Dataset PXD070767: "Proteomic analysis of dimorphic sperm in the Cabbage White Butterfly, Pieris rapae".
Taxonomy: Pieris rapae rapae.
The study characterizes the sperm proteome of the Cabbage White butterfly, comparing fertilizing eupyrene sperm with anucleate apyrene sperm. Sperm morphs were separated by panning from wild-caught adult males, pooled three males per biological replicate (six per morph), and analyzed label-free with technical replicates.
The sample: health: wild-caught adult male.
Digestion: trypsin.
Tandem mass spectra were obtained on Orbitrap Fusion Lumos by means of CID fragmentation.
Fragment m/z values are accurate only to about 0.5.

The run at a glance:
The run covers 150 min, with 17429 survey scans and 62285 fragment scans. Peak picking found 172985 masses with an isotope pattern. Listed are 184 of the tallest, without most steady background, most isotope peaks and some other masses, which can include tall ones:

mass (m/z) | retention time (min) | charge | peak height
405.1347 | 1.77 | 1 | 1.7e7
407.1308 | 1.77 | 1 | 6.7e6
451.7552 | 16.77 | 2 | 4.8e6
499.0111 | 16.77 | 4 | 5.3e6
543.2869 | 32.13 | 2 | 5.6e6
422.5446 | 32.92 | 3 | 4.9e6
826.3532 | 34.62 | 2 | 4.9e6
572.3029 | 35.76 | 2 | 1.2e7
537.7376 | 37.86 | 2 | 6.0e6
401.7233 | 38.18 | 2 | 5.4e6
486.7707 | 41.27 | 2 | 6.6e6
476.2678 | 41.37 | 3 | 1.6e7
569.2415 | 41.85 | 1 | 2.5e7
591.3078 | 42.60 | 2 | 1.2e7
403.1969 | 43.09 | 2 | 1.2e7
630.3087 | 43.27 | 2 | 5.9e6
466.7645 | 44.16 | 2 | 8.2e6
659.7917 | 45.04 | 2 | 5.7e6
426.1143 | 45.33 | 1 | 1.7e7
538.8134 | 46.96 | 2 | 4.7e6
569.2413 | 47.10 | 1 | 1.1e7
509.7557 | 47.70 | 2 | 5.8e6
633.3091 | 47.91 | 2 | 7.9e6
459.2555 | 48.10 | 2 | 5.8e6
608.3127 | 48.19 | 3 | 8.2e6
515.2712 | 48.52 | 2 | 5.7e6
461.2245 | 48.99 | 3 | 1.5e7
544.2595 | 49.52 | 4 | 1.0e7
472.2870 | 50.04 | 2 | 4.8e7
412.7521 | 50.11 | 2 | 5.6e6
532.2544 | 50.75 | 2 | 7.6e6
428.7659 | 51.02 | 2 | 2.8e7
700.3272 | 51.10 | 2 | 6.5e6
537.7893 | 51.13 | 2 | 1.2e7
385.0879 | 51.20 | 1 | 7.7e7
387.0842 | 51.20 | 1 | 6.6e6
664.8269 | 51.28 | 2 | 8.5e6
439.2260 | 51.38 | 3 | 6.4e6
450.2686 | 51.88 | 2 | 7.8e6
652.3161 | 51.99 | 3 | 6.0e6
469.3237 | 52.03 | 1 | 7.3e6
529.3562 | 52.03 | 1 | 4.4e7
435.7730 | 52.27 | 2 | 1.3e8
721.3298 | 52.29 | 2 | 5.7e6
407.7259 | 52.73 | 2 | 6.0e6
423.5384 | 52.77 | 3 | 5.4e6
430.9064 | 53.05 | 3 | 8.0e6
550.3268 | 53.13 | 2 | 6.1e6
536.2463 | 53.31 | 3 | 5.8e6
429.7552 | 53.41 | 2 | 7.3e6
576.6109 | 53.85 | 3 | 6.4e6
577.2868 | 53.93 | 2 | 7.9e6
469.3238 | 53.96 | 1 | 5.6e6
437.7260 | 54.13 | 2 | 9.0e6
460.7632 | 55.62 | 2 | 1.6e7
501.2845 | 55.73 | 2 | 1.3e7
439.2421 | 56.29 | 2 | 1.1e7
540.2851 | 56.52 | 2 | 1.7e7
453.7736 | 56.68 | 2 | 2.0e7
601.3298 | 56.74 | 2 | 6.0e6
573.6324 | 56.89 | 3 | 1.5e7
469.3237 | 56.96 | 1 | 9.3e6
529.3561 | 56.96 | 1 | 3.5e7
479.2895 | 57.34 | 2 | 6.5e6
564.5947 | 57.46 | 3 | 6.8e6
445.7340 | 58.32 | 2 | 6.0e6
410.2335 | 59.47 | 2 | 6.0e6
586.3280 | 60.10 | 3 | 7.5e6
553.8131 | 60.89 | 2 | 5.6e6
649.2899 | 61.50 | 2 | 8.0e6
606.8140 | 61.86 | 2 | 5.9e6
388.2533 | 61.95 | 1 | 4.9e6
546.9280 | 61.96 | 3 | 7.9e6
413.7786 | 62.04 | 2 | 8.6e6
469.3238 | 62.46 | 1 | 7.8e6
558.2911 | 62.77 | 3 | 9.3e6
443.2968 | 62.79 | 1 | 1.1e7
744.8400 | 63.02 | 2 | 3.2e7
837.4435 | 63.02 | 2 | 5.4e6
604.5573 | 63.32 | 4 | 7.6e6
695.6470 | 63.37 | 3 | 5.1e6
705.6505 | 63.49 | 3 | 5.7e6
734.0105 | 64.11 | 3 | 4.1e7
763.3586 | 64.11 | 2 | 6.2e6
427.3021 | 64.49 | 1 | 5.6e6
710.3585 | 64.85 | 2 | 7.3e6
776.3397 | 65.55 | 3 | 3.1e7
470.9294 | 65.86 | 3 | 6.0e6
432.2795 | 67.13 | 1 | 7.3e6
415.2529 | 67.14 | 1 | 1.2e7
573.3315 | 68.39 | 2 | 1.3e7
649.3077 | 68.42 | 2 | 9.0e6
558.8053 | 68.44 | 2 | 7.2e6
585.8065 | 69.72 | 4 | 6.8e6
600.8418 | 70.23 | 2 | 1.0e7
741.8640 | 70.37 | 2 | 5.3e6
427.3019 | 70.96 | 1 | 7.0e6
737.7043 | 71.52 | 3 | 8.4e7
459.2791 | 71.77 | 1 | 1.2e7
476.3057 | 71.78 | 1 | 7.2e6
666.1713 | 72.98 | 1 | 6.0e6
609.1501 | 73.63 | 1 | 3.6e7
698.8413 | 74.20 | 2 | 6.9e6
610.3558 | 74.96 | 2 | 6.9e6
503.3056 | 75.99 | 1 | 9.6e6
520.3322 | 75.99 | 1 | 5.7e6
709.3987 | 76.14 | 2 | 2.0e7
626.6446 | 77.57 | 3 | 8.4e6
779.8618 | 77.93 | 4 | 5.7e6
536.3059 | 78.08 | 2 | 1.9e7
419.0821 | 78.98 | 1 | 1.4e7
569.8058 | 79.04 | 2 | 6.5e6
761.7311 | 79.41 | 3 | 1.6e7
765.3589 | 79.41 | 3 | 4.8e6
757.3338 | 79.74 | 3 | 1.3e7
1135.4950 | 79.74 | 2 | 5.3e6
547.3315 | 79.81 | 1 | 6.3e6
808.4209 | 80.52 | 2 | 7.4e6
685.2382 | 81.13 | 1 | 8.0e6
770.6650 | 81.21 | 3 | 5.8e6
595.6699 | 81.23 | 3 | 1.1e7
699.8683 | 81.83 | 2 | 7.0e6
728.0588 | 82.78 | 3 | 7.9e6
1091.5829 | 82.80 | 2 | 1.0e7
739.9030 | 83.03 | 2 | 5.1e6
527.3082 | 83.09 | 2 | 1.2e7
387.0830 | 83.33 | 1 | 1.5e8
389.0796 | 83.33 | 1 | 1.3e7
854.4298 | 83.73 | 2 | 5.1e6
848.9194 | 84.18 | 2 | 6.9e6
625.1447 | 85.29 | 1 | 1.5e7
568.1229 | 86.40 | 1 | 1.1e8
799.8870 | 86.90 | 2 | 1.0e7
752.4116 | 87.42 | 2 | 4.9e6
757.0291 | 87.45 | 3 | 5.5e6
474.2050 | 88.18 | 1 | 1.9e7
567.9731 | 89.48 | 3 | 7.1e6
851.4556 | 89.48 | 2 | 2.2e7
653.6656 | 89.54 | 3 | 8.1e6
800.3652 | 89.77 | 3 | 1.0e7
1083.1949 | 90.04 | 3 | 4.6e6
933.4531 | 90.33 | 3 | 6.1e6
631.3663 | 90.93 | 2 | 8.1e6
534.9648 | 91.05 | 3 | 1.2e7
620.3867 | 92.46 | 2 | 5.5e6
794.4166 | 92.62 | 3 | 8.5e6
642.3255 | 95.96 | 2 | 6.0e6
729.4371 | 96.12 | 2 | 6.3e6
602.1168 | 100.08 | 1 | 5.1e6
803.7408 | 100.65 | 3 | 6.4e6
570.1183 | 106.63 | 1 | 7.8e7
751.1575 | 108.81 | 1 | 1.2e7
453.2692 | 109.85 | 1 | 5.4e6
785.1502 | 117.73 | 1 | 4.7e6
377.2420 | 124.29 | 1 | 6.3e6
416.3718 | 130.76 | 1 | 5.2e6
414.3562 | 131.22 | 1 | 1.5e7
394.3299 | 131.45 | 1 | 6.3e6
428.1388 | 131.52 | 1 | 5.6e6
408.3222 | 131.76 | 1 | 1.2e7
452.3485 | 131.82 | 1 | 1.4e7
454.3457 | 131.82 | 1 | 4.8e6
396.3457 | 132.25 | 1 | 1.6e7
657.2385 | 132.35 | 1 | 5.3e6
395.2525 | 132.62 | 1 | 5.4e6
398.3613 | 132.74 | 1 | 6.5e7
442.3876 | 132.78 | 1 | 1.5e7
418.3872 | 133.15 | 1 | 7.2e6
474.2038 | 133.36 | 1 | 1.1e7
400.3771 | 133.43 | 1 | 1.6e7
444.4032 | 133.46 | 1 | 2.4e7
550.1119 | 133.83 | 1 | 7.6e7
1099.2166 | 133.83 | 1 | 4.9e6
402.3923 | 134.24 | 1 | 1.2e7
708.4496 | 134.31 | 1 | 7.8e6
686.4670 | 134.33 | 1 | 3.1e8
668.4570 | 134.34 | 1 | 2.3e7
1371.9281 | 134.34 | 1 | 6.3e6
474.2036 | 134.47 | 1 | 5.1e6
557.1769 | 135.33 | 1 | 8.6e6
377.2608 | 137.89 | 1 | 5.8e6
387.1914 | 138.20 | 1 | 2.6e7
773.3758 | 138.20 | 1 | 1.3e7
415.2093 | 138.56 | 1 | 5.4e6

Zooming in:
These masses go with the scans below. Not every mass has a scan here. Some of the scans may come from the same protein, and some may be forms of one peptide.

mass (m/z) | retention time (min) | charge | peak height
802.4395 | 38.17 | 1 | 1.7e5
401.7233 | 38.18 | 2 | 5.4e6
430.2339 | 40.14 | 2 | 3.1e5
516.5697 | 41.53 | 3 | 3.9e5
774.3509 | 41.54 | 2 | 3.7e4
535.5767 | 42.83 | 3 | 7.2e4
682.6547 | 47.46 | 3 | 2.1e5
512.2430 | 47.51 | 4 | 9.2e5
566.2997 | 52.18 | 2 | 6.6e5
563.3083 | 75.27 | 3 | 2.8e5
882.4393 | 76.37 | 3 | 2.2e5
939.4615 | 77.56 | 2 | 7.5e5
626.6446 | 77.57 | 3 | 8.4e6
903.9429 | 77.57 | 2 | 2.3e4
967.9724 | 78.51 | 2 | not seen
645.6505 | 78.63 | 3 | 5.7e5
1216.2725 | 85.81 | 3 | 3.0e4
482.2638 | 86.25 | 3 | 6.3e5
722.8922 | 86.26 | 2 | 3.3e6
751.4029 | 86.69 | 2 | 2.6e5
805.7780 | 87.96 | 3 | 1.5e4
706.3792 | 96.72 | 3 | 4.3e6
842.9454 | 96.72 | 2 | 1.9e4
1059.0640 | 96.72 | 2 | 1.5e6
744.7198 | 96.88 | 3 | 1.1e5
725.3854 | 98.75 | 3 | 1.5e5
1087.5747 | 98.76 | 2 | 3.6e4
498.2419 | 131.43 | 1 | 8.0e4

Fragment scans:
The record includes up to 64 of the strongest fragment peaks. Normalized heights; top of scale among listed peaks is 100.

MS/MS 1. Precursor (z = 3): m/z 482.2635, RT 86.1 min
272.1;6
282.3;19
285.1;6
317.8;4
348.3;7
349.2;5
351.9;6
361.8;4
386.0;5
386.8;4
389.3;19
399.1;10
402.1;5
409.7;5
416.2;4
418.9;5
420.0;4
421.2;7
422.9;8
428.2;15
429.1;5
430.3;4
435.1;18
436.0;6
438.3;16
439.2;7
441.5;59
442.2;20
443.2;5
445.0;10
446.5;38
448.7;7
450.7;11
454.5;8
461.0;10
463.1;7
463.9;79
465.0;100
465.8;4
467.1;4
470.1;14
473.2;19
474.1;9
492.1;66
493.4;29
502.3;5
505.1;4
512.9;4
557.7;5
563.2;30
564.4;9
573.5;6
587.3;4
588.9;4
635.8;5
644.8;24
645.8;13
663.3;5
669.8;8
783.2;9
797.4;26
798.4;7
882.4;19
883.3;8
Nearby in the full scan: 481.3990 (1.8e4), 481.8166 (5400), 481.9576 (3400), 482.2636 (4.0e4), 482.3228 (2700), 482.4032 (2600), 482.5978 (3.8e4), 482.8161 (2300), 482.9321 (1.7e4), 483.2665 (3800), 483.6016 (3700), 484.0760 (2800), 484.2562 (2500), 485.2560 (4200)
Peaks accounted for: {"y2 +PR": 272.1, "y3 +Y": 435.1, "y4 +G": 492.1, "y5 +A": 563.2, "y5++": 282.3, "y7++ +DV": 389.3, "y12++": 644.8, "b8": 783.2, "b9 +V": 882.4, "b9++": 441.5, "y3 isotope": 436.0, "b9 isotope": 883.3}
Plausible peptides:
1. GVIDIAVDVAGYPR - 99%

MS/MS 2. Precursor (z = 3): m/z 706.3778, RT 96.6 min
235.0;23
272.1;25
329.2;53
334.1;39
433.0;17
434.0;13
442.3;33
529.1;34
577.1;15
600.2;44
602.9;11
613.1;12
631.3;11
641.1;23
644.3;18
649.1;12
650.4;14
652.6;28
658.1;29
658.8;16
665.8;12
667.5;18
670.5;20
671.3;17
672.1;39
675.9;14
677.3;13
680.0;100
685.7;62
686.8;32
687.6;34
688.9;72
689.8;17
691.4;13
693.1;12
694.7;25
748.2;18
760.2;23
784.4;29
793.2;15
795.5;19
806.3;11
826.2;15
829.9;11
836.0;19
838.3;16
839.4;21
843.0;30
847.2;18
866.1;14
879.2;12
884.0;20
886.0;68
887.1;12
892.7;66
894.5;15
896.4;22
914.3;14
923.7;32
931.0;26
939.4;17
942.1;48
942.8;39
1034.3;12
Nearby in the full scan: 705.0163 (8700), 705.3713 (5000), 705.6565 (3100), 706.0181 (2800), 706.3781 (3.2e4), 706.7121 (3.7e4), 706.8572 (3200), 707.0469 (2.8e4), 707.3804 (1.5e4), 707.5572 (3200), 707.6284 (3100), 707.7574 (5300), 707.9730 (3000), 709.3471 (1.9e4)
Peaks accounted for: {"y2 +PR": 272.1, "y3 +G": 329.2, "y4 +L": 442.3, "y5 +S": 529.1, "y6 +A": 600.2, "y8 +AL": 784.4, "y15++": 685.7, "y18++ +TDV": 843.0, "y19++ +V": 892.7, "y20++ +V": 942.1, "b2 +SF": 235.0, "b3 +V": 334.1, "b14++": 667.5, "b18++": 838.3, "b20++ +LG": 923.7, "b19-H2O++": 886.0}
Plausible peptides:
1. SFVVTDVVADGGSVALASLGPR - 99%

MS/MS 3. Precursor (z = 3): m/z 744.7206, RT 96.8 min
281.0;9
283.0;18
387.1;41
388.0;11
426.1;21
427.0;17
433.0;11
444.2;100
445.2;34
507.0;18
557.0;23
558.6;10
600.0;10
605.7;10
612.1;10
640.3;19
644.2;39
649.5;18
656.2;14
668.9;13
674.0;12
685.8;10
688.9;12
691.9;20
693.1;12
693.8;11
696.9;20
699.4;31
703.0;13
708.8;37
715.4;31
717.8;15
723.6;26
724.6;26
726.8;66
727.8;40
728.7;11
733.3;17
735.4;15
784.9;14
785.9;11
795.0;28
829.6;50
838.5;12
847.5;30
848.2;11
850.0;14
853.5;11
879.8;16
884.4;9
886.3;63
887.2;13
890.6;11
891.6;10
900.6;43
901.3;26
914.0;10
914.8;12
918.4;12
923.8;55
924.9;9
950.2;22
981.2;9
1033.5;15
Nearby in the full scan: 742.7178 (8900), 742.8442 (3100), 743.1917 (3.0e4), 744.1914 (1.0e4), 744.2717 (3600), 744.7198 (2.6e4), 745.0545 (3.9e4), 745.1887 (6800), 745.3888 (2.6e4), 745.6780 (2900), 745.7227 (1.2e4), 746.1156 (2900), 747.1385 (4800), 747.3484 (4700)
Against scan 2, this peptide measures about 115.03 Da heavier. Recurring here: that scan's b18++ and b20++. Moved by the same mass, divided by the ion's charge: that scan's y2 to 387.1 (y3 here), y3 to 444.2 (y4 here), y5 to 644.2 (y6 here), y6 to 715.4 (y7 here), y18++ to 900.6 (y19++ here).
Peaks accounted for: {"y3 +PRD": 387.1, "y4 +G": 444.2, "y6 +SL": 644.2, "y7 +A": 715.4, "y18++": 850.0, "y19++ +T": 900.6, "y20++ +V": 950.2, "b8": 847.5, "b9 +A": 918.4, "b10 +D": 1033.5, "b15++": 703.0, "b17++ +LA": 795.0, "b18++ +S": 838.5, "b20++ +LG": 923.8, "y4-H2O": 426.1, "b18-H2O++": 829.6, "y15++ or b15-H2O++": 693.8, "y3 isotope": 388.0, "y4 isotope": 445.2}
Plausible peptides:
1. SFVVTDVVADGGSVALASLGPRD - 99%

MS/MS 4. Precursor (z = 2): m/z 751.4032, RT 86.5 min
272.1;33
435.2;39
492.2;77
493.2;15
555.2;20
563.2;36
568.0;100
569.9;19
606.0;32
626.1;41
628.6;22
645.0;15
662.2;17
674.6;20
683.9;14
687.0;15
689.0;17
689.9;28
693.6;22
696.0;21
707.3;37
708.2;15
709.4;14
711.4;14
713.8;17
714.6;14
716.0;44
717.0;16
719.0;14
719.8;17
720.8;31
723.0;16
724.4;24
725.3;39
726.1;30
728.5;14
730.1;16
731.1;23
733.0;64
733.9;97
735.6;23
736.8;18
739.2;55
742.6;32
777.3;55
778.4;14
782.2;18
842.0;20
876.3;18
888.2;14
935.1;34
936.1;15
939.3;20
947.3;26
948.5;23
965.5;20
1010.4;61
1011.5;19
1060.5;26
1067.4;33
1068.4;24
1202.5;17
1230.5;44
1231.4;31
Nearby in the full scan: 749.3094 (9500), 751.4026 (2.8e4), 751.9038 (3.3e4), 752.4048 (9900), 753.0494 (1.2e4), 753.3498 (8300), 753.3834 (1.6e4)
Relative to scan 1, this peptide measures about 57.02 Da heavier. Shared peaks include that scan's y2, y3, y4, y5 and y12++. Shifted by that mass: that scan's b9 to 939.3.
Peaks accounted for: {"y2 +PR": 272.1, "y3 +Y": 435.2, "y4 +G": 492.2, "y5 +A": 563.2, "y6 +V": 662.2, "y7 +D": 777.3, "y8 +V": 876.3, "y9 +A": 947.3, "y10 +I": 1060.5, "y12++ +ID": 645.0, "b5": 555.2, "b6 +A": 626.1, "b7 +V": 725.3, "b9 +DV": 939.3, "b10 +A": 1010.4, "b11 +G": 1067.4, "b12 +Y": 1230.5, "b7-H2O": 707.3, "a12": 1202.5, "prec-H2O++": 742.6, "y4 isotope": 493.2, "b7-H2O isotope": 708.2, "y7 isotope": 778.4, "b10 isotope": 1011.5, "b11 isotope": 1068.4, "b12 isotope": 1231.4}
Plausible peptides:
1. (+57.02)-GVIDIAVDVAGYPR - 70%
2. something unlisted - 30%

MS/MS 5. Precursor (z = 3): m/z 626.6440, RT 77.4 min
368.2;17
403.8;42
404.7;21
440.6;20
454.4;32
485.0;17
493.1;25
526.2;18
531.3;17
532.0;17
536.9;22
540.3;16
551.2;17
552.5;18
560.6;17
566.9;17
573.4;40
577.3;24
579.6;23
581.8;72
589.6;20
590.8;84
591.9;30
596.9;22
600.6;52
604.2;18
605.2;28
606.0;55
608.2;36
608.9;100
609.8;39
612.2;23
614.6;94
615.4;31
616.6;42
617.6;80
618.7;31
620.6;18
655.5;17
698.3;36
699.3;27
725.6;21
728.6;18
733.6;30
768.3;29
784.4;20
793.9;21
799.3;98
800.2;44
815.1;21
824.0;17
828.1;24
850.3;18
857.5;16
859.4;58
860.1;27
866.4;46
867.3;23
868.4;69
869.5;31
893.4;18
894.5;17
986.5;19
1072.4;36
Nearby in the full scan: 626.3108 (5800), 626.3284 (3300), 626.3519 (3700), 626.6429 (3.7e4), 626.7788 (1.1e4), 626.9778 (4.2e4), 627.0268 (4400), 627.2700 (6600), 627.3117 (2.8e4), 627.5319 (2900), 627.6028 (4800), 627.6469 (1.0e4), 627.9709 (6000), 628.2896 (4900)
Peaks accounted for: {"y4": 551.2, "y5 +F": 698.3, "y6 +T": 799.3, "y8 +SW": 1072.4, "y8++": 536.9, "y13++": 768.3, "y15++ +AE": 868.4, "b6": 485.0, "b8++ +HL": 368.2, "b9++ +A": 403.8, "b10 +S": 893.4, "b11++ +W": 540.3, "b12++ +T": 590.8, "b14++ +FQ": 728.6, "b16++ +EF": 866.4, "b7-H2O": 604.2, "b13-H2O++": 655.5, "b16-H2O++": 857.5, "y6 isotope": 800.2}
Plausible peptides:
1. AAAEAAHLASWTFQEFK - 99%

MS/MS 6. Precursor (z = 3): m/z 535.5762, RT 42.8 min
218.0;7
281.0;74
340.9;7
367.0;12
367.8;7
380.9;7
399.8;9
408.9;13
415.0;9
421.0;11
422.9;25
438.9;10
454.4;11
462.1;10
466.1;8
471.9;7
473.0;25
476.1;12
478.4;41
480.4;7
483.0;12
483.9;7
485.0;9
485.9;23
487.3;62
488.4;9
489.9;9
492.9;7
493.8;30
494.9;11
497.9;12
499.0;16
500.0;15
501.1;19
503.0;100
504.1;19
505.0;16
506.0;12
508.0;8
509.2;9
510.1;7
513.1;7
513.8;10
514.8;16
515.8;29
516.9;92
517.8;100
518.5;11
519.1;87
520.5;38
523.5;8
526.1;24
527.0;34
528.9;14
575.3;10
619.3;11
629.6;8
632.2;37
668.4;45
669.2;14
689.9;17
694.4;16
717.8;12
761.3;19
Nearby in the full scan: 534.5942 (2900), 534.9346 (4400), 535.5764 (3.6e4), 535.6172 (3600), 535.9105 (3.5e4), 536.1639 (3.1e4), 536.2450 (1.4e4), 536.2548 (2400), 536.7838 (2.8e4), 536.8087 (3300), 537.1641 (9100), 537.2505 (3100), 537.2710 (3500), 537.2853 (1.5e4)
Peaks accounted for: {"y2 +AK": 218.0, "y4 +DE": 462.1, "y5 +L": 575.3, "y6 +G": 632.2, "y7 +E": 761.3, "y9++ +PQ": 493.8, "y12++ +PHD": 668.4, "b3 +(+57.02)-DPP": 367.0, "b5 +HD": 619.3, "b7++ +PQ": 422.9, "b8++ +E": 487.3, "b9++ +G": 515.8, "b11++ +LD": 629.6, "b12++ +E": 694.4, "y13+++ or b8-H2O++": 478.4}
Plausible peptides:
1. (+57.02)-DPPHDPQEGLDEAK - 70%
2. something unlisted - 30%

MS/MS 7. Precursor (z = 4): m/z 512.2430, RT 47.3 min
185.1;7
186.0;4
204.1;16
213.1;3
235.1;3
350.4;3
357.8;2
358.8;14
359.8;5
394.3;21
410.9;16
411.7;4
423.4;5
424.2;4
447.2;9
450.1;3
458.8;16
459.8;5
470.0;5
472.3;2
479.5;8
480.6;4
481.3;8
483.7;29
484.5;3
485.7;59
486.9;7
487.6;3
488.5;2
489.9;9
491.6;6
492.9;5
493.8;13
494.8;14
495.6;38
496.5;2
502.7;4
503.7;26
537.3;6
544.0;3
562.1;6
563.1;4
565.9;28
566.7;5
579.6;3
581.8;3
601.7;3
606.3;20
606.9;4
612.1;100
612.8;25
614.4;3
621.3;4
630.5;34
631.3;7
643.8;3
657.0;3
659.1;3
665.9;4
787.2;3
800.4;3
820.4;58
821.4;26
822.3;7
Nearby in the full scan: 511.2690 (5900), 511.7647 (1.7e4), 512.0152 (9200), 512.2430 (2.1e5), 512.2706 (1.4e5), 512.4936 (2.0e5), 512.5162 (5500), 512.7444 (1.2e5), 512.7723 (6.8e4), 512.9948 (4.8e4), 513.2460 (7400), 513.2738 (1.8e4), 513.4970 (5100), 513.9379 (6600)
Peaks accounted for: {"y9++": 537.3, "y10++ +G": 565.9, "y11++ +E": 630.5, "y13+++ +PQ": 495.6, "y14++ +D": 800.4, "y16+++ +PH": 612.1, "b2 +DP": 213.1, "b4 +PH": 447.2, "b5 +D": 562.1, "b7 +PQ": 787.2, "b7++": 394.3, "b8++ +E": 458.8, "a2": 185.1, "y9+++ or y6++": 358.8}
Plausible peptides:
1. DPPHDPQEGLDEAKENVR - 99%

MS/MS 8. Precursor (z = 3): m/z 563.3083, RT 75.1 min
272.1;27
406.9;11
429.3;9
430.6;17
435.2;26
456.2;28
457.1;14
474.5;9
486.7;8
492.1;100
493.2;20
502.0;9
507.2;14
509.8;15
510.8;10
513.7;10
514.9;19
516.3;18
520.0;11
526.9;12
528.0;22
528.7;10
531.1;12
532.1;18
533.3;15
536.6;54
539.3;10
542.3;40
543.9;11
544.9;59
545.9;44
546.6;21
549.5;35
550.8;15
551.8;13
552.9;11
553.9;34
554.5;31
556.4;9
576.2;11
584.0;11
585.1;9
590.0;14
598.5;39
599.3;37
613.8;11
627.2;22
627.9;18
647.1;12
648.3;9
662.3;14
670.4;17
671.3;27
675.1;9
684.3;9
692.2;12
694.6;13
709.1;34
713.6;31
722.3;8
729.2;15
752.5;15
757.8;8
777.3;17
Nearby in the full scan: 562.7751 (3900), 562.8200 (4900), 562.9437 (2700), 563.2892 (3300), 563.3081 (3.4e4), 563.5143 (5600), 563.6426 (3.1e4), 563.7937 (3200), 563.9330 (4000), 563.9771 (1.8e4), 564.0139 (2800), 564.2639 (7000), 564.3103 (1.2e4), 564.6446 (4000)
Against scan 1, this peptide measures about 243.13 Da heavier. Shared peaks include scan 1's y2, y3 and y4.
Peaks accounted for: {"y2 +PR": 272.1, "y3 +Y": 435.2, "y4 +G": 492.1, "y6 +VA": 662.3, "y7 +D": 777.3, "y9++ +AV": 474.5, "y13++": 694.6, "b8++": 406.9, "b9++ +V": 456.2, "b10++ +D": 513.7, "b12++ +VA": 598.5, "b14++ +GY": 709.1, "b15++ +P": 757.8, "y4 isotope": 493.2}
Plausible peptides:
1. SRGVIDIAVDVAGYPR - 99%

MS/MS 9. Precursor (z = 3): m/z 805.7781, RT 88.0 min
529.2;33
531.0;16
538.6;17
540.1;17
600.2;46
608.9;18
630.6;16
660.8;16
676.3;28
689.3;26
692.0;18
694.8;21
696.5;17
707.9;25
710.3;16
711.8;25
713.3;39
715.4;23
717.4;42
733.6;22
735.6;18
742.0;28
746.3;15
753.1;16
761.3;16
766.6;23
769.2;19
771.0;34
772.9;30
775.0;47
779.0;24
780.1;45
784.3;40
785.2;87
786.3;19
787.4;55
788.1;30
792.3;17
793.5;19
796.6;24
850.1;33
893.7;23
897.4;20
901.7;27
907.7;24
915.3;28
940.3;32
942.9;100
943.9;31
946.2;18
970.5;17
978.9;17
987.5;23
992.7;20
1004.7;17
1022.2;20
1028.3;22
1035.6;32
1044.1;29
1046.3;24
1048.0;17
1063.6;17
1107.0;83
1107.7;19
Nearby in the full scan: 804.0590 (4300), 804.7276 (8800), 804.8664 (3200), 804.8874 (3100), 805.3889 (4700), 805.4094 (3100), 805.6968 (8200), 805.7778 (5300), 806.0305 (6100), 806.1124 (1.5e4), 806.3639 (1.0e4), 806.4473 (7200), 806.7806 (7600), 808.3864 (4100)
Compared with scan 2, this peptide measures about 298.20 Da heavier. Shared peaks include scan 2's y5, y6 and y8. Shifted by that mass, divided by the ion's charge: scan 2's b18++ to 987.5 (b21++ here).
Peaks accounted for: {"y5": 529.2, "y6 +A": 600.2, "y7 +L": 713.3, "y8 +A": 784.3, "y10 +SV": 970.5, "y17++": 792.3, "b12++": 608.9, "b14++ +DG": 694.8, "b21++": 987.5, "b22++ +L": 1044.1}
Plausible peptides:
1. LGKSFVVTDVVADGGSVALASLGPR - 99%

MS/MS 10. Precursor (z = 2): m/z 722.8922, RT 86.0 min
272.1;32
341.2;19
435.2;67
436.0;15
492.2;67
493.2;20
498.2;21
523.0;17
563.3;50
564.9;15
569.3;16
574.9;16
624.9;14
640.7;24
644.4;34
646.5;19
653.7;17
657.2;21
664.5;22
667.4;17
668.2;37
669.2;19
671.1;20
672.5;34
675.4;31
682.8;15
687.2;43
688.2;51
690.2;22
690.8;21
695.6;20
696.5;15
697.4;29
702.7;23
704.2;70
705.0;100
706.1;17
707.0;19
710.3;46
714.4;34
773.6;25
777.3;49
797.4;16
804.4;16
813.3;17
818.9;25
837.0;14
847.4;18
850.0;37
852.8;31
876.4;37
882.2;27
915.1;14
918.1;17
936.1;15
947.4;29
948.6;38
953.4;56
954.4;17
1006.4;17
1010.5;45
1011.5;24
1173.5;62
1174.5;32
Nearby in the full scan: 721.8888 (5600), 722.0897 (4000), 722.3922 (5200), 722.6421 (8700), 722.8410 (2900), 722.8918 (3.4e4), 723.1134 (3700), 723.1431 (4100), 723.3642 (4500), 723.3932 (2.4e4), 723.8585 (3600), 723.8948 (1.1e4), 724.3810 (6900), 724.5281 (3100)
The same neutral mass as scan 1, in a different charge state and at about the same time. The peaks in common include that scan's y2, y3, y4 and y5.
Peaks accounted for: {"y2 +PR": 272.1, "y3 +Y": 435.2, "y4 +G": 492.2, "y5 +A": 563.3, "y7 +DV": 777.3, "y8 +V": 876.4, "y9 +A": 947.4, "b5": 498.2, "b6 +A": 569.3, "b10": 953.4, "b11 +G": 1010.5, "b12 +Y": 1173.5, "y6-H2O": 644.4, "prec-H2O++": 714.4, "y3 isotope": 436.0, "y4 isotope": 493.2, "b10 isotope": 954.4, "b11 isotope": 1011.5, "b12 isotope": 1174.5}
Plausible peptides:
1. GVIDIAVDVAGYPR - 99%

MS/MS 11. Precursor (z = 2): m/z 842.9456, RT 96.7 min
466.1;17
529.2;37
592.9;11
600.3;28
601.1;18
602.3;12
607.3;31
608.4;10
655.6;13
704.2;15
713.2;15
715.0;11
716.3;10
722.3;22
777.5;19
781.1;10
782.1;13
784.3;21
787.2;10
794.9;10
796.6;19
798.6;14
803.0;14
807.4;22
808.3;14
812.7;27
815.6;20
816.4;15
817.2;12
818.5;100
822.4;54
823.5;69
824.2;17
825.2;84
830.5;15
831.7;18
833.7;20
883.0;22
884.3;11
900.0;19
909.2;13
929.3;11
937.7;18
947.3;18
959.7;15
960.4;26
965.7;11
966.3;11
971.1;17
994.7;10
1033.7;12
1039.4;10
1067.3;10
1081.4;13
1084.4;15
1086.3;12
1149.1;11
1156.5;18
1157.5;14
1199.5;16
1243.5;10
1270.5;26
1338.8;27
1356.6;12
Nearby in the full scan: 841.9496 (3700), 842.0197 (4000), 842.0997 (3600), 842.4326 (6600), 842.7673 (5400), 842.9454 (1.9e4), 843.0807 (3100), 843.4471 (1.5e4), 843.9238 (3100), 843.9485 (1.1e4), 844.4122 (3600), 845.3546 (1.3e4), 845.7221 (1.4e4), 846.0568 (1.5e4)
Compared with scan 9, this peptide measures about 730.44 Da lighter. Shared peaks include scan 9's y5, y6 and y7.
Peaks accounted for: {"y5": 529.2, "y6 +A": 600.3, "y7 +L": 713.2, "y12": 1084.4, "y13 +D": 1199.5, "y14 +A": 1270.5, "b8": 715.0, "b13": 1156.5, "b14 +S": 1243.5, "b15 +L": 1356.6, "y8 or b9-H2O": 784.3, "prec-H2O++": 833.7, "b13 isotope": 1157.5}
Plausible peptides:
1. TDVVADGGSVALASLGPR - 99%

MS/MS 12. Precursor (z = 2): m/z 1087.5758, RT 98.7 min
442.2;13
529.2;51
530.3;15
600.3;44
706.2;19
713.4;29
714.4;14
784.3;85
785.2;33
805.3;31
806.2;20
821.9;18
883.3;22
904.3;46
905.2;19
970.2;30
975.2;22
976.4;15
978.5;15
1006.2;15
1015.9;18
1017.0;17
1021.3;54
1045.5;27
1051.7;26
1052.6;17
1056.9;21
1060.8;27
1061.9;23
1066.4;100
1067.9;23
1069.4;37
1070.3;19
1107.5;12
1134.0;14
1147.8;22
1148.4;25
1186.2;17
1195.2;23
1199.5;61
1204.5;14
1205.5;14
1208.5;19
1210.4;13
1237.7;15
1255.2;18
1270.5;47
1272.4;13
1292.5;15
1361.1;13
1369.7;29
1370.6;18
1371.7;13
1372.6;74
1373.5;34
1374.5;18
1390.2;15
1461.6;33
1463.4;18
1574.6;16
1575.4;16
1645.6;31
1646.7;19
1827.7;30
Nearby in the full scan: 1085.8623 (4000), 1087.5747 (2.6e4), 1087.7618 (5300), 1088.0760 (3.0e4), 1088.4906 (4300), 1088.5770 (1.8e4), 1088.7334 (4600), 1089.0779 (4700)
Against scan 2, this peptide measures about 57.03 Da heavier. Shared peaks include scan 2's y4, y5 and y8.
Peaks accounted for: {"y4": 442.2, "y5 +S": 529.2, "y7 +LA": 713.4, "y8 +A": 784.3, "y9 +V": 883.3, "y13": 1199.5, "y14 +A": 1270.5, "y15 +V": 1369.7, "y21++": 1015.9, "b6": 706.2, "b7 +V": 805.3, "b8 +V": 904.3, "b12": 1204.5, "b15 +SVA": 1461.6, "b16 +L": 1574.6, "b17 +A": 1645.6, "b14-H2O": 1372.6, "y6 or y13++": 600.3, "y5 isotope": 530.3, "y7 isotope": 714.4, "y8 isotope": 785.2, "b7 isotope": 806.2, "b8 isotope": 905.2, "y15 isotope": 1370.6, "b14-H2O isotope": 1373.5, "b16 isotope": 1575.4, "b17 isotope": 1646.7}
Plausible peptides:
1. (+57.02)-SFVVTDVVADGGSVALASLGPR - 85%
2. something unlisted - 15%

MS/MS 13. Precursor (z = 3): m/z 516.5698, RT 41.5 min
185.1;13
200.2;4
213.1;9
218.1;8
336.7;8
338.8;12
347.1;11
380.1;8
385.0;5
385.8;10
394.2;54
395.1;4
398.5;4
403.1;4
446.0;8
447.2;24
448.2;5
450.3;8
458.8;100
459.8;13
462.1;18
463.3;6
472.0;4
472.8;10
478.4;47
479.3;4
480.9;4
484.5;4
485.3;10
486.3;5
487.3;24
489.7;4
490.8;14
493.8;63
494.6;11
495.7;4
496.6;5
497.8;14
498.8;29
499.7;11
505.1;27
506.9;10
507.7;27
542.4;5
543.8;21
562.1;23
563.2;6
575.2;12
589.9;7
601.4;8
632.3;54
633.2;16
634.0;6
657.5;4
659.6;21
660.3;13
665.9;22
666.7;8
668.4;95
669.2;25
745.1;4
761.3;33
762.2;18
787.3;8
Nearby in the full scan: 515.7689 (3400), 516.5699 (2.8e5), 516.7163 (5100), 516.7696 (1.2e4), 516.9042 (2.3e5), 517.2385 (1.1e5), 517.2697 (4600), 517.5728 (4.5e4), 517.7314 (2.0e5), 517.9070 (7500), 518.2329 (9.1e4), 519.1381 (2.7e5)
Compared with scan 7, the neutral mass is about 498.26 Da lighter. The peaks in common include that scan's b2, b4, b5, b7, b7++ and b8++.
Peaks accounted for: {"y2 +AK": 218.1, "y3 +E": 347.1, "y4 +D": 462.1, "y5 +L": 575.2, "y6 +G": 632.3, "y7 +E": 761.3, "y9++ +PQ": 493.8, "y12++ +PHD": 668.4, "b2 +DP": 213.1, "b4 +PH": 447.2, "b5 +D": 562.1, "b7 +PQ": 787.3, "b7++": 394.2, "b8++ +E": 458.8, "b9++ +G": 487.3, "b10++ +L": 543.8, "b11++ +D": 601.4, "b12++ +E": 665.9, "a2": 185.1, "y13+++ or b9-H2O++": 478.4, "b4 isotope": 448.2, "y4 isotope": 463.3, "b5 isotope": 563.2, "y6 isotope": 633.2, "y7 isotope": 762.2}
Plausible peptides:
1. DPPHDPQEGLDEAK - 99%

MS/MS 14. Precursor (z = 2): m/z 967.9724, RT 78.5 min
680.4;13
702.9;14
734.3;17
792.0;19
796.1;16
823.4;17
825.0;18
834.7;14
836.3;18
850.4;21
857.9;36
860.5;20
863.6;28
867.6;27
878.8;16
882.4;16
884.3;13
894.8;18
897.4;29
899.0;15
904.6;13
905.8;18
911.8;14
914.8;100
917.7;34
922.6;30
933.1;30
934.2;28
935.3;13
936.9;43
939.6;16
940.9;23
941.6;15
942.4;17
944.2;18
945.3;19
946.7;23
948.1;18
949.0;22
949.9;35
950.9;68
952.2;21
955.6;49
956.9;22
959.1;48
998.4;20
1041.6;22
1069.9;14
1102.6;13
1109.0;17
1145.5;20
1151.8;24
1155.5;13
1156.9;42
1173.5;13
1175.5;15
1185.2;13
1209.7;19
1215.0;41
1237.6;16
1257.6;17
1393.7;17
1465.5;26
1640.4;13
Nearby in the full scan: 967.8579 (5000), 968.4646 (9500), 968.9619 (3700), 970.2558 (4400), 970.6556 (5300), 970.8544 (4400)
Peaks accounted for: nothing assigned
Plausible peptides: unassigned

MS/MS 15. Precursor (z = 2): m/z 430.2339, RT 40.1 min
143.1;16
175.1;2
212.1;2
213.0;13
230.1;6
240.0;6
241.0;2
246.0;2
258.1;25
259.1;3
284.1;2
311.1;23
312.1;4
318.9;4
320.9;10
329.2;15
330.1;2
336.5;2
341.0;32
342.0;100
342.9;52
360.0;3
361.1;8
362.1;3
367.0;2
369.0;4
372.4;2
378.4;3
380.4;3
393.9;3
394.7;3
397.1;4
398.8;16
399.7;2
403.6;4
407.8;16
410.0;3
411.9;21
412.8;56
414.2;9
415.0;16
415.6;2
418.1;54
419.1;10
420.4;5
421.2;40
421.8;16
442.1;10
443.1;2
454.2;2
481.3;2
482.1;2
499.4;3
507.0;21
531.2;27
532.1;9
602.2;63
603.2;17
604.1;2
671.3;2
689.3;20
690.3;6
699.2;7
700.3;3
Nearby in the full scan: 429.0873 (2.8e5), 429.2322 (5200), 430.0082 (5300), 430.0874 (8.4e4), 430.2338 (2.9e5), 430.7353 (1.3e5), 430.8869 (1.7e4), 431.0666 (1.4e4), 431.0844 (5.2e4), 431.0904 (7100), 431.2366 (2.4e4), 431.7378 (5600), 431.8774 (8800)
Peaks accounted for: {"y1 +R": 175.1, "y3 +GE": 361.1, "y4 +G": 418.1, "y5 +L": 531.2, "y6 +A": 602.2, "y7 +S": 689.3, "b2 +(+57.02)-LS": 258.1, "b3 +A": 329.2, "b4 +L": 442.1, "b2-H2O": 240.0, "b3-H2O": 311.1, "a1": 143.1, "a2": 230.1, "a4": 414.2, "prec-H2O++": 421.2, "y3 isotope": 362.1, "y4 isotope": 419.1, "b4 isotope": 443.1, "y5 isotope": 532.1, "y6 isotope": 603.2, "y7 isotope": 690.3}
Plausible peptides:
1. (+57.02)-LSALGGER - 80%
2. something unlisted - 20%

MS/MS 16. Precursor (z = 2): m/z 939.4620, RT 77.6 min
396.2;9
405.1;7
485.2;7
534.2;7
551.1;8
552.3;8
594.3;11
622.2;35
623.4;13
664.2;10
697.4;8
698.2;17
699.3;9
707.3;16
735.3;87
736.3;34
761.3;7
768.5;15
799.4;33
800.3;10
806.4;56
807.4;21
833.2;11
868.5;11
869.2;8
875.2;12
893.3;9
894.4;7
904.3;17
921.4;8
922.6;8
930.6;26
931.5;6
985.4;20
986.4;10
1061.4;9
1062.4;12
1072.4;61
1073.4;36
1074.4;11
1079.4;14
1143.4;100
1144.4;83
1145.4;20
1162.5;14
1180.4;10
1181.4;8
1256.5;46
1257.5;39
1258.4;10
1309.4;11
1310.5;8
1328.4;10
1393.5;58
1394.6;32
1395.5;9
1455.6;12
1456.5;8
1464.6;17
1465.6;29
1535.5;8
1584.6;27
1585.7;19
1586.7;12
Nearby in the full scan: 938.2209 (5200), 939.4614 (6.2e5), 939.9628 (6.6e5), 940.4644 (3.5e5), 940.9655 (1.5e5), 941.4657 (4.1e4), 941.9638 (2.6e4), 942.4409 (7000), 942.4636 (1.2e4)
The same neutral mass as scan 5, at another charge and at about the same time. Recurring here: that scan's b6, b10, y4, y5, y6, y8, y13++ and y15++.
Peaks accounted for: {"y4": 551.1, "y5 +F": 698.2, "y6 +T": 799.4, "y7 +W": 985.4, "y8 +S": 1072.4, "y9 +A": 1143.4, "y10 +L": 1256.5, "y11 +H": 1393.5, "y11++": 697.4, "y12 +A": 1464.6, "y13 +A": 1535.5, "y13++": 768.5, "y14++ +E": 833.2, "y15++ +A": 868.5, "y16++ +A": 904.3, "b6": 485.2, "b7 +H": 622.2, "b8 +L": 735.3, "b9 +A": 806.4, "b10 +S": 893.3, "b11 +W": 1079.4, "b12 +T": 1180.4, "b13++ +F": 664.2, "b14 +Q": 1455.6, "b15 +E": 1584.6, "y3-H2O": 405.1, "y4-NH3": 534.2, "b5-H2O": 396.2, "b11-H2O": 1061.4, "b12-H2O": 1162.5, "a7": 594.3, "a8": 707.3, "prec-H2O++": 930.6, "b7 isotope": 623.4, "y5 isotope": 699.3, "b8 isotope": 736.3, "y6 isotope": 800.3, "b9 isotope": 807.4, "b10 isotope": 894.4, "y7 isotope": 986.4, "y8 isotope": 1073.4, "y9 isotope": 1144.4, "b12 isotope": 1181.4, "y10 isotope": 1257.5, "y11 isotope": 1394.6, "b14 isotope": 1456.5, "b15 isotope": 1585.7}
Plausible peptides:
1. AAAEAAHLASWTFQEFK - 99%

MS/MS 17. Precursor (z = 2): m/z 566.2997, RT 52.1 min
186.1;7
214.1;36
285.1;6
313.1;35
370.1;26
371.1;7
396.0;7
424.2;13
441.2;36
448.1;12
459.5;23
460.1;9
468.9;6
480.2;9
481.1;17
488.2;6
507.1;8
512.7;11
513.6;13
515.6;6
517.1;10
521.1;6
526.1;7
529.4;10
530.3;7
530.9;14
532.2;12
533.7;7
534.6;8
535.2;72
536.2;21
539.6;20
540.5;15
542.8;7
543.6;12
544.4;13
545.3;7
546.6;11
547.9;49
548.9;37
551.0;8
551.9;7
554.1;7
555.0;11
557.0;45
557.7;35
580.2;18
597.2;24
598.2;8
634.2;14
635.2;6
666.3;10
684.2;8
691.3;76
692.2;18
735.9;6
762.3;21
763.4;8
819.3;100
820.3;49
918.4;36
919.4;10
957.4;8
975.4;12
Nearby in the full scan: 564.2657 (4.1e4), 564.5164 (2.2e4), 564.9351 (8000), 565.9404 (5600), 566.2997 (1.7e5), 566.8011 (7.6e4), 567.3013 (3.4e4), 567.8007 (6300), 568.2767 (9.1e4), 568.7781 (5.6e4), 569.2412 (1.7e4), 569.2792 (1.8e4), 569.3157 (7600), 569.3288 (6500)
Peaks accounted for: {"y3 +C(+57.02)LR": 448.1, "y4 +S": 535.2, "y5 +V": 634.2, "y6 +G": 691.3, "y7 +A": 762.3, "y8 +G": 819.3, "y9 +V": 918.4, "y10 +G": 975.4, "y10++": 488.2, "b2 +(+57.02)-VG": 214.1, "b3 +V": 313.1, "b4 +G": 370.1, "b5 +A": 441.2, "b7 +GV": 597.2, "b8 +S": 684.2, "y4-H2O": 517.1, "b6-H2O": 480.2, "b8-H2O": 666.3, "a2": 186.1, "a3": 285.1, "prec-H2O++": 557.0, "b4 isotope": 371.1, "y4 isotope": 536.2, "b7 isotope": 598.2, "y5 isotope": 635.2, "y6 isotope": 692.2, "y7 isotope": 763.4, "y8 isotope": 820.3, "y9 isotope": 919.4}
Plausible peptides:
1. (+57.02)-VGVGAGVSC(+57.02)LR - 80%
2. something unlisted - 20%

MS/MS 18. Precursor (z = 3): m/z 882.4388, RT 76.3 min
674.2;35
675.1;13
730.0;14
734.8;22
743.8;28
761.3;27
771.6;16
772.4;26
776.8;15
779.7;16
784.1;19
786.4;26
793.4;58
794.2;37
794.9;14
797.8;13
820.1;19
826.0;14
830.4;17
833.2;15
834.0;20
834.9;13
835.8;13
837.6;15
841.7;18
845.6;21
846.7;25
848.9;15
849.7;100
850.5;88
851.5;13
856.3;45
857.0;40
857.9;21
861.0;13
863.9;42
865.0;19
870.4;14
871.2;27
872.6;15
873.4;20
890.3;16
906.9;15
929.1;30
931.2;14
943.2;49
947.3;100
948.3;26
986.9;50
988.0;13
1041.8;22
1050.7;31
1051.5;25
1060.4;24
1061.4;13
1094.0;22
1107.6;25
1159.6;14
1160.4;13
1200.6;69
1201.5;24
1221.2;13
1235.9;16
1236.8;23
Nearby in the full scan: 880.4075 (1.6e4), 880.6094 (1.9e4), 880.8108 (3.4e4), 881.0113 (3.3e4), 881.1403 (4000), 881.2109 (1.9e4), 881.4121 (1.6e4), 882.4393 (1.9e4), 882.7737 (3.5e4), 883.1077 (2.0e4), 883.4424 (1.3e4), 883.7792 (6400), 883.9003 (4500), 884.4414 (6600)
Peaks accounted for: {"y5": 674.2, "y6 +S": 761.3, "y7 +E": 890.3, "y8 +G": 947.3, "y9 +L": 1060.4, "y10 +V": 1159.6, "b15++": 743.8, "b16++ +V": 793.4, "b17++ +L": 849.7, "b19++ +GE": 943.2, "b20++ +S": 986.9, "b21++ +Q": 1050.7, "b22++ +N": 1107.6, "b23++ +W": 1200.6, "b24++ +A": 1235.9, "y5 isotope": 675.1, "y8 isotope": 948.3, "y9 isotope": 1061.4, "y10 isotope": 1160.4}
Plausible peptides:
1. LSALGGERGEWSSGVVLGESQNWAR - 99%

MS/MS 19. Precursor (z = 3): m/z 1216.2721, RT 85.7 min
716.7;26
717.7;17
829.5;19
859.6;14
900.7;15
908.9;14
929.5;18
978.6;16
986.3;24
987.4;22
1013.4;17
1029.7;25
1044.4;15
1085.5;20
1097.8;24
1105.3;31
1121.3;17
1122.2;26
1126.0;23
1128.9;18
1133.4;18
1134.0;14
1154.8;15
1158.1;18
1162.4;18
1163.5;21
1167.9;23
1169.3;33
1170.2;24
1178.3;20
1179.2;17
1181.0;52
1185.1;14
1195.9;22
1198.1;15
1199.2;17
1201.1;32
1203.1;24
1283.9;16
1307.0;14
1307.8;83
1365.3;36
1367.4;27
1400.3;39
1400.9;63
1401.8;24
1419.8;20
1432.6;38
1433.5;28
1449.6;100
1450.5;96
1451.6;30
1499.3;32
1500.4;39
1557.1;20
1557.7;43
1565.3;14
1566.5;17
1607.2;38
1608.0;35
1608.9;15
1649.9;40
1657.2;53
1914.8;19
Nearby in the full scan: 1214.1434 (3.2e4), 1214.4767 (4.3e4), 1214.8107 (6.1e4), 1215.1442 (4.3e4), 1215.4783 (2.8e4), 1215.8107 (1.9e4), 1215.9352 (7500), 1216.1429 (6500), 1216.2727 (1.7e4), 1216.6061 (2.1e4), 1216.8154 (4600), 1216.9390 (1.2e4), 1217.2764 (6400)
Peaks accounted for: {"y13": 1432.6, "y17++": 929.5, "y19++ +SL": 1029.7, "y26++": 1307.0, "y28++ +AD": 1400.3, "y29++ +V": 1449.6, "y30++ +V": 1499.3, "y31++ +D": 1557.1, "y32++ +T": 1607.2, "y33++ +V": 1657.2, "y33+++": 1105.3, "b8-H2O or b18-H2O++": 829.5, "y9 or y18++": 986.3, "y13 isotope": 1433.5}
Plausible peptides:
1. SFVVTDVVADGGSVALASLGPRDPPHDPQEGLDEAK picked at isotope +1 - 90%

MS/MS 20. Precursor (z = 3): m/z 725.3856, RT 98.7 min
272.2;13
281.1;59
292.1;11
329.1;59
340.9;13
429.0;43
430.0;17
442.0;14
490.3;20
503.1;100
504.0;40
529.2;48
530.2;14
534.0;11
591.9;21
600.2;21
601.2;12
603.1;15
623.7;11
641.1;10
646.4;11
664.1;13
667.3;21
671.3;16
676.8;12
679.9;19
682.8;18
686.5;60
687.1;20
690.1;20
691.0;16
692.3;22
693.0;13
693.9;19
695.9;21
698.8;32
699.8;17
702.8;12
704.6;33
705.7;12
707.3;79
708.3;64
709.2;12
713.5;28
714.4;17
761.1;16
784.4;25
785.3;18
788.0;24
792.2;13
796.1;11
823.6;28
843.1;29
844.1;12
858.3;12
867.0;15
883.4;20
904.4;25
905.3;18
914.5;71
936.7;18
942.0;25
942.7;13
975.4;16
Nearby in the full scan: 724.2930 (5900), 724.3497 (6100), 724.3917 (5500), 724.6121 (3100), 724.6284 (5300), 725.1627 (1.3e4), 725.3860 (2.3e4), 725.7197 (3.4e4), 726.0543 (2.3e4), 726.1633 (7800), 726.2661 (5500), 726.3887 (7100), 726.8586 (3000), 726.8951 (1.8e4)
The same neutral mass as scan 12, in a different charge state and at about the same time. Recurring here: scan 12's b8, y5, y7, y8 and y9.
Peaks accounted for: {"y2 +PR": 272.2, "y3 +G": 329.1, "y5 +SL": 529.2, "y7 +LA": 713.5, "y8 +A": 784.4, "y9 +V": 883.4, "y18++": 843.1, "y20++ +VV": 942.0, "b2 +(+57.02)-SF": 292.1, "b4 +VV": 490.3, "b8": 904.4, "b9 +A": 975.4, "b13++": 646.4, "b14++ +V": 695.9, "b16++ +AL": 788.0, "b17++ +A": 823.6, "b18++ +S": 867.0, "b19-H2O++": 914.5, "y6 or y13++": 600.2, "y5 isotope": 530.2, "y7 isotope": 714.4, "b8 isotope": 905.3}
Plausible peptides:
1. (+57.02)-SFVVTDVVADGGSVALASLGPR - 65%
2. something unlisted - 35%

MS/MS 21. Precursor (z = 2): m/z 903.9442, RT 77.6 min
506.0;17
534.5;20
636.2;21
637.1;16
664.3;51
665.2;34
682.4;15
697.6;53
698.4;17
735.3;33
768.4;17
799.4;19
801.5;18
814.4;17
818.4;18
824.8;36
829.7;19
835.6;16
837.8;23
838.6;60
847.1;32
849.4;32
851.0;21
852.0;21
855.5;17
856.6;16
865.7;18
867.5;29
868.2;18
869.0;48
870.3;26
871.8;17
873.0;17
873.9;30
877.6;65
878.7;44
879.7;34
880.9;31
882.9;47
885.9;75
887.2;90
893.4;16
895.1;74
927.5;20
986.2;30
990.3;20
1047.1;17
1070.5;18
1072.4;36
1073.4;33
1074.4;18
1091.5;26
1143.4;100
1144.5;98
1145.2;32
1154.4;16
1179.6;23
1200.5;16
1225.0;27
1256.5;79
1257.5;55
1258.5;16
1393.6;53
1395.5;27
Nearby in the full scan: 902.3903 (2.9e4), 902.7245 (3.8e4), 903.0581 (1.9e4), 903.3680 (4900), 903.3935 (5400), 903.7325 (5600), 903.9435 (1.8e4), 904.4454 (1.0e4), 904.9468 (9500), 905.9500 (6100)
Against scan 16, this peptide measures about 71.04 Da lighter. The two peak together, so the shorter may have broken off the longer in the ion source. Shared peaks include scan 16's y6, y8, y9, y10, y11 and y13++. Moved by the same mass: scan 16's b8 to 664.3 (b7 here), b9 to 735.3 (b8 here).
Peaks accounted for: {"y6": 799.4, "y8 +SW": 1072.4, "y9 +A": 1143.4, "y10 +L": 1256.5, "y11 +H": 1393.6, "y13++ +AA": 768.4, "b7": 664.3, "b8 +A": 735.3, "b11-H2O": 1091.5, "a7": 636.2, "prec-H2O++": 895.1, "y10 isotope": 1257.5}
Plausible peptides:
1. AAEAAHLASWTFQEFK - 99%

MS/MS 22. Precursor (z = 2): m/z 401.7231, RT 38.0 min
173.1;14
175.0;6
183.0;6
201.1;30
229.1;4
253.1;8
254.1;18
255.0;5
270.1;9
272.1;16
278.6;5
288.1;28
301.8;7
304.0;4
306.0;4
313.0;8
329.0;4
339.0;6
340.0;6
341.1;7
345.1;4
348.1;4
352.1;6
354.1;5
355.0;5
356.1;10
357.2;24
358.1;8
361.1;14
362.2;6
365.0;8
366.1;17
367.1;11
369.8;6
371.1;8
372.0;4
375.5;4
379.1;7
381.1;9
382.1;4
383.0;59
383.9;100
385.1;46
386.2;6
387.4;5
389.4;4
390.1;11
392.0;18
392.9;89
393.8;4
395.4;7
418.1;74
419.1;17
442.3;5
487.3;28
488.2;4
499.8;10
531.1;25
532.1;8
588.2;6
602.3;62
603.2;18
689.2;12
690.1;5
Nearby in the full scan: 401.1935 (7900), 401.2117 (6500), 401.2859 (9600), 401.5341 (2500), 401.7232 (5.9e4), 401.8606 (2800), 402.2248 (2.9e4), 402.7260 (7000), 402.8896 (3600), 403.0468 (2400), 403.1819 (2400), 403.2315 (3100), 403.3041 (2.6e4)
Peaks accounted for: {"y1 +R": 175.0, "y2 +E": 304.0, "y3 +G": 361.1, "y4 +G": 418.1, "y5 +L": 531.1, "y6 +A": 602.3, "y7 +S": 689.2, "b2 +LS": 201.1, "b3 +A": 272.1, "b5 +LG": 442.3, "b2-H2O": 183.0, "b3-H2O": 254.1, "a2": 173.1, "a4": 357.2, "prec-H2O++": 392.9, "y4 isotope": 419.1, "y5 isotope": 532.1, "y6 isotope": 603.2, "y7 isotope": 690.1}
Plausible peptides:
1. LSALGGER - 95%

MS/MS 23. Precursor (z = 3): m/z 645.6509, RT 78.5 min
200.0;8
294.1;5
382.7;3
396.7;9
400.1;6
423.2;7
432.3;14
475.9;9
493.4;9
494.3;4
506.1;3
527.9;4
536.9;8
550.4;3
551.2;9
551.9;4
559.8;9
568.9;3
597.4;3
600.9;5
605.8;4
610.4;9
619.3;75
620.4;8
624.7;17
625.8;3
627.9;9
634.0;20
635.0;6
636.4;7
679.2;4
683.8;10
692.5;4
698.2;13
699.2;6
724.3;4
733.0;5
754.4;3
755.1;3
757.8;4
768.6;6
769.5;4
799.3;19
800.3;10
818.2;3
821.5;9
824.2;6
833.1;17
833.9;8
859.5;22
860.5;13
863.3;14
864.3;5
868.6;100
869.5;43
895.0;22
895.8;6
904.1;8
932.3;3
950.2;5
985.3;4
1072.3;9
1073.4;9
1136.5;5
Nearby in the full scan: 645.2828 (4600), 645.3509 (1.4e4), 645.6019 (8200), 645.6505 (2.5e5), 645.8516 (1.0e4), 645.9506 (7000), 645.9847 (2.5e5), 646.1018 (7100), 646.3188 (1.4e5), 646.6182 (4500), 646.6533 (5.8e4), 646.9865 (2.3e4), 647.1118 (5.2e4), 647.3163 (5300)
Relative to scan 5, this peptide measures about 57.02 Da heavier. Recurring here: scan 5's y4, y5, y6, y8, y8++ and y15++. Moved by the same mass, divided by the ion's charge: scan 5's b8++ to 396.7, b9++ to 432.3, b10 to 950.2, b11++ to 568.9, b12++ to 619.3.
Peaks accounted for: {"y2 +FK": 294.1, "y4 +QE": 551.2, "y5 +F": 698.2, "y6 +T": 799.3, "y7 +W": 985.3, "y7++": 493.4, "y8 +S": 1072.3, "y8++": 536.9, "y12++": 733.0, "y14++ +EA": 833.1, "y15++ +A": 868.6, "y16++ +A": 904.1, "b2 +(+57.02)-AA": 200.0, "b4 +AE": 400.1, "b7 +AAH": 679.2, "b8++ +L": 396.7, "b9 +A": 863.3, "b9++": 432.3, "b10 +S": 950.2, "b10++": 475.9, "b11 +W": 1136.5, "b11++": 568.9, "b12++ +T": 619.3, "b15++ +FQE": 821.5, "y15-H2O++": 859.5, "b10-H2O": 932.3, "b11-H2O++": 559.8, "b12-H2O++": 610.4, "b13-H2O++": 683.8, "b16++ or y16-H2O++": 895.0, "y5 isotope": 699.2, "y6 isotope": 800.3, "b9 isotope": 864.3}
Plausible peptides:
1. (+57.02)-AAAEAAHLASWTFQEFK - 80%
2. something unlisted - 20%

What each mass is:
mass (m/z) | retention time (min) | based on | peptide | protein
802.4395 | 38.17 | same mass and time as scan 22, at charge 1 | LSALGGER | Cytosol aminopeptidase (A0A220K8P1)
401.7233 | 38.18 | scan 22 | LSALGGER | Cytosol aminopeptidase (A0A220K8P1)
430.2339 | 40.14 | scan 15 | (+57.02)-LSALGGER (uncertain) | Cytosol aminopeptidase (A0A220K8P1), if the peptide is right
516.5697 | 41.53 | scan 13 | DPPHDPQEGLDEAK | Cytosol aminopeptidase (A0A220K8P1)
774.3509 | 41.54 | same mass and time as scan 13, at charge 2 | DPPHDPQEGLDEAK | Cytosol aminopeptidase (A0A220K8P1)
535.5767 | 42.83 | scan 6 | (+57.02)-DPPHDPQEGLDEAK (uncertain) | Cytosol aminopeptidase (A0A220K8P1), if the peptide is right
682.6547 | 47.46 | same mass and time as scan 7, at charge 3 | DPPHDPQEGLDEAKENVR | Cytosol aminopeptidase (A0A220K8P1)
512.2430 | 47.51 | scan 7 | DPPHDPQEGLDEAKENVR | Cytosol aminopeptidase (A0A220K8P1)
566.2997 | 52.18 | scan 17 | (+57.02)-VGVGAGVSC(+57.02)LR (uncertain) | Cytosol aminopeptidase (A0A220K8P1), if the peptide is right
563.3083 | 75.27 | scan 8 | SRGVIDIAVDVAGYPR | Cytosol aminopeptidase (A0A220K8P1)
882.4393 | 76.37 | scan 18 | LSALGGERGEWSSGVVLGESQNWAR | Cytosol aminopeptidase (A0A220K8P1)
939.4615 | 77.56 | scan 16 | AAAEAAHLASWTFQEFK | Cytosol aminopeptidase (A0A220K8P1)
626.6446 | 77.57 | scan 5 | AAAEAAHLASWTFQEFK | Cytosol aminopeptidase (A0A220K8P1)
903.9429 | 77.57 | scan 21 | AAEAAHLASWTFQEFK | Cytosol aminopeptidase (A0A220K8P1)
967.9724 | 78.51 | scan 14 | unlabelled | -
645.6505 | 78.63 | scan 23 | (+57.02)-AAAEAAHLASWTFQEFK (uncertain) | Cytosol aminopeptidase (A0A220K8P1), if the peptide is right
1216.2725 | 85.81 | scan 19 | SFVVTDVVADGGSVALASLGPRDPPHDPQEGLDEAK picked at isotope +1 | Cytosol aminopeptidase (A0A220K8P1)
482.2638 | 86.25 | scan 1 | GVIDIAVDVAGYPR | Cytosol aminopeptidase (A0A220K8P1)
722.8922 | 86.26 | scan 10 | GVIDIAVDVAGYPR | Cytosol aminopeptidase (A0A220K8P1)
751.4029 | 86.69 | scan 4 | (+57.02)-GVIDIAVDVAGYPR (uncertain) | Cytosol aminopeptidase (A0A220K8P1), if the peptide is right
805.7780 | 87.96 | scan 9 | LGKSFVVTDVVADGGSVALASLGPR | Cytosol aminopeptidase (A0A220K8P1)
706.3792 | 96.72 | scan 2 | SFVVTDVVADGGSVALASLGPR | Cytosol aminopeptidase (A0A220K8P1)
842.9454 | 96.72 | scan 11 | TDVVADGGSVALASLGPR | Cytosol aminopeptidase (A0A220K8P1)
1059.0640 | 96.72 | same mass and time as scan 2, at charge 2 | SFVVTDVVADGGSVALASLGPR | Cytosol aminopeptidase (A0A220K8P1)
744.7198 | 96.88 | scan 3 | SFVVTDVVADGGSVALASLGPRD | Cytosol aminopeptidase (A0A220K8P1)
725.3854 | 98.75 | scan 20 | (+57.02)-SFVVTDVVADGGSVALASLGPR (uncertain) | Cytosol aminopeptidase (A0A220K8P1), if the peptide is right
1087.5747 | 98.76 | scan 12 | (+57.02)-SFVVTDVVADGGSVALASLGPR | Cytosol aminopeptidase (A0A220K8P1)
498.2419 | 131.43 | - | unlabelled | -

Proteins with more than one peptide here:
- Scans 1, 2, 3, 5, 7, 8, 9, 10, 11, 12, 13, 16, 18, 19, 21 and 22: 13 peptides of Cytosol aminopeptidase (A0A220K8P1, Pieris rapae). These scans cover residues 10-52, 64-96 and 107-131 of its 455 residues. Scans 4, 6, 15, 17, 20 and 23 may belong here too.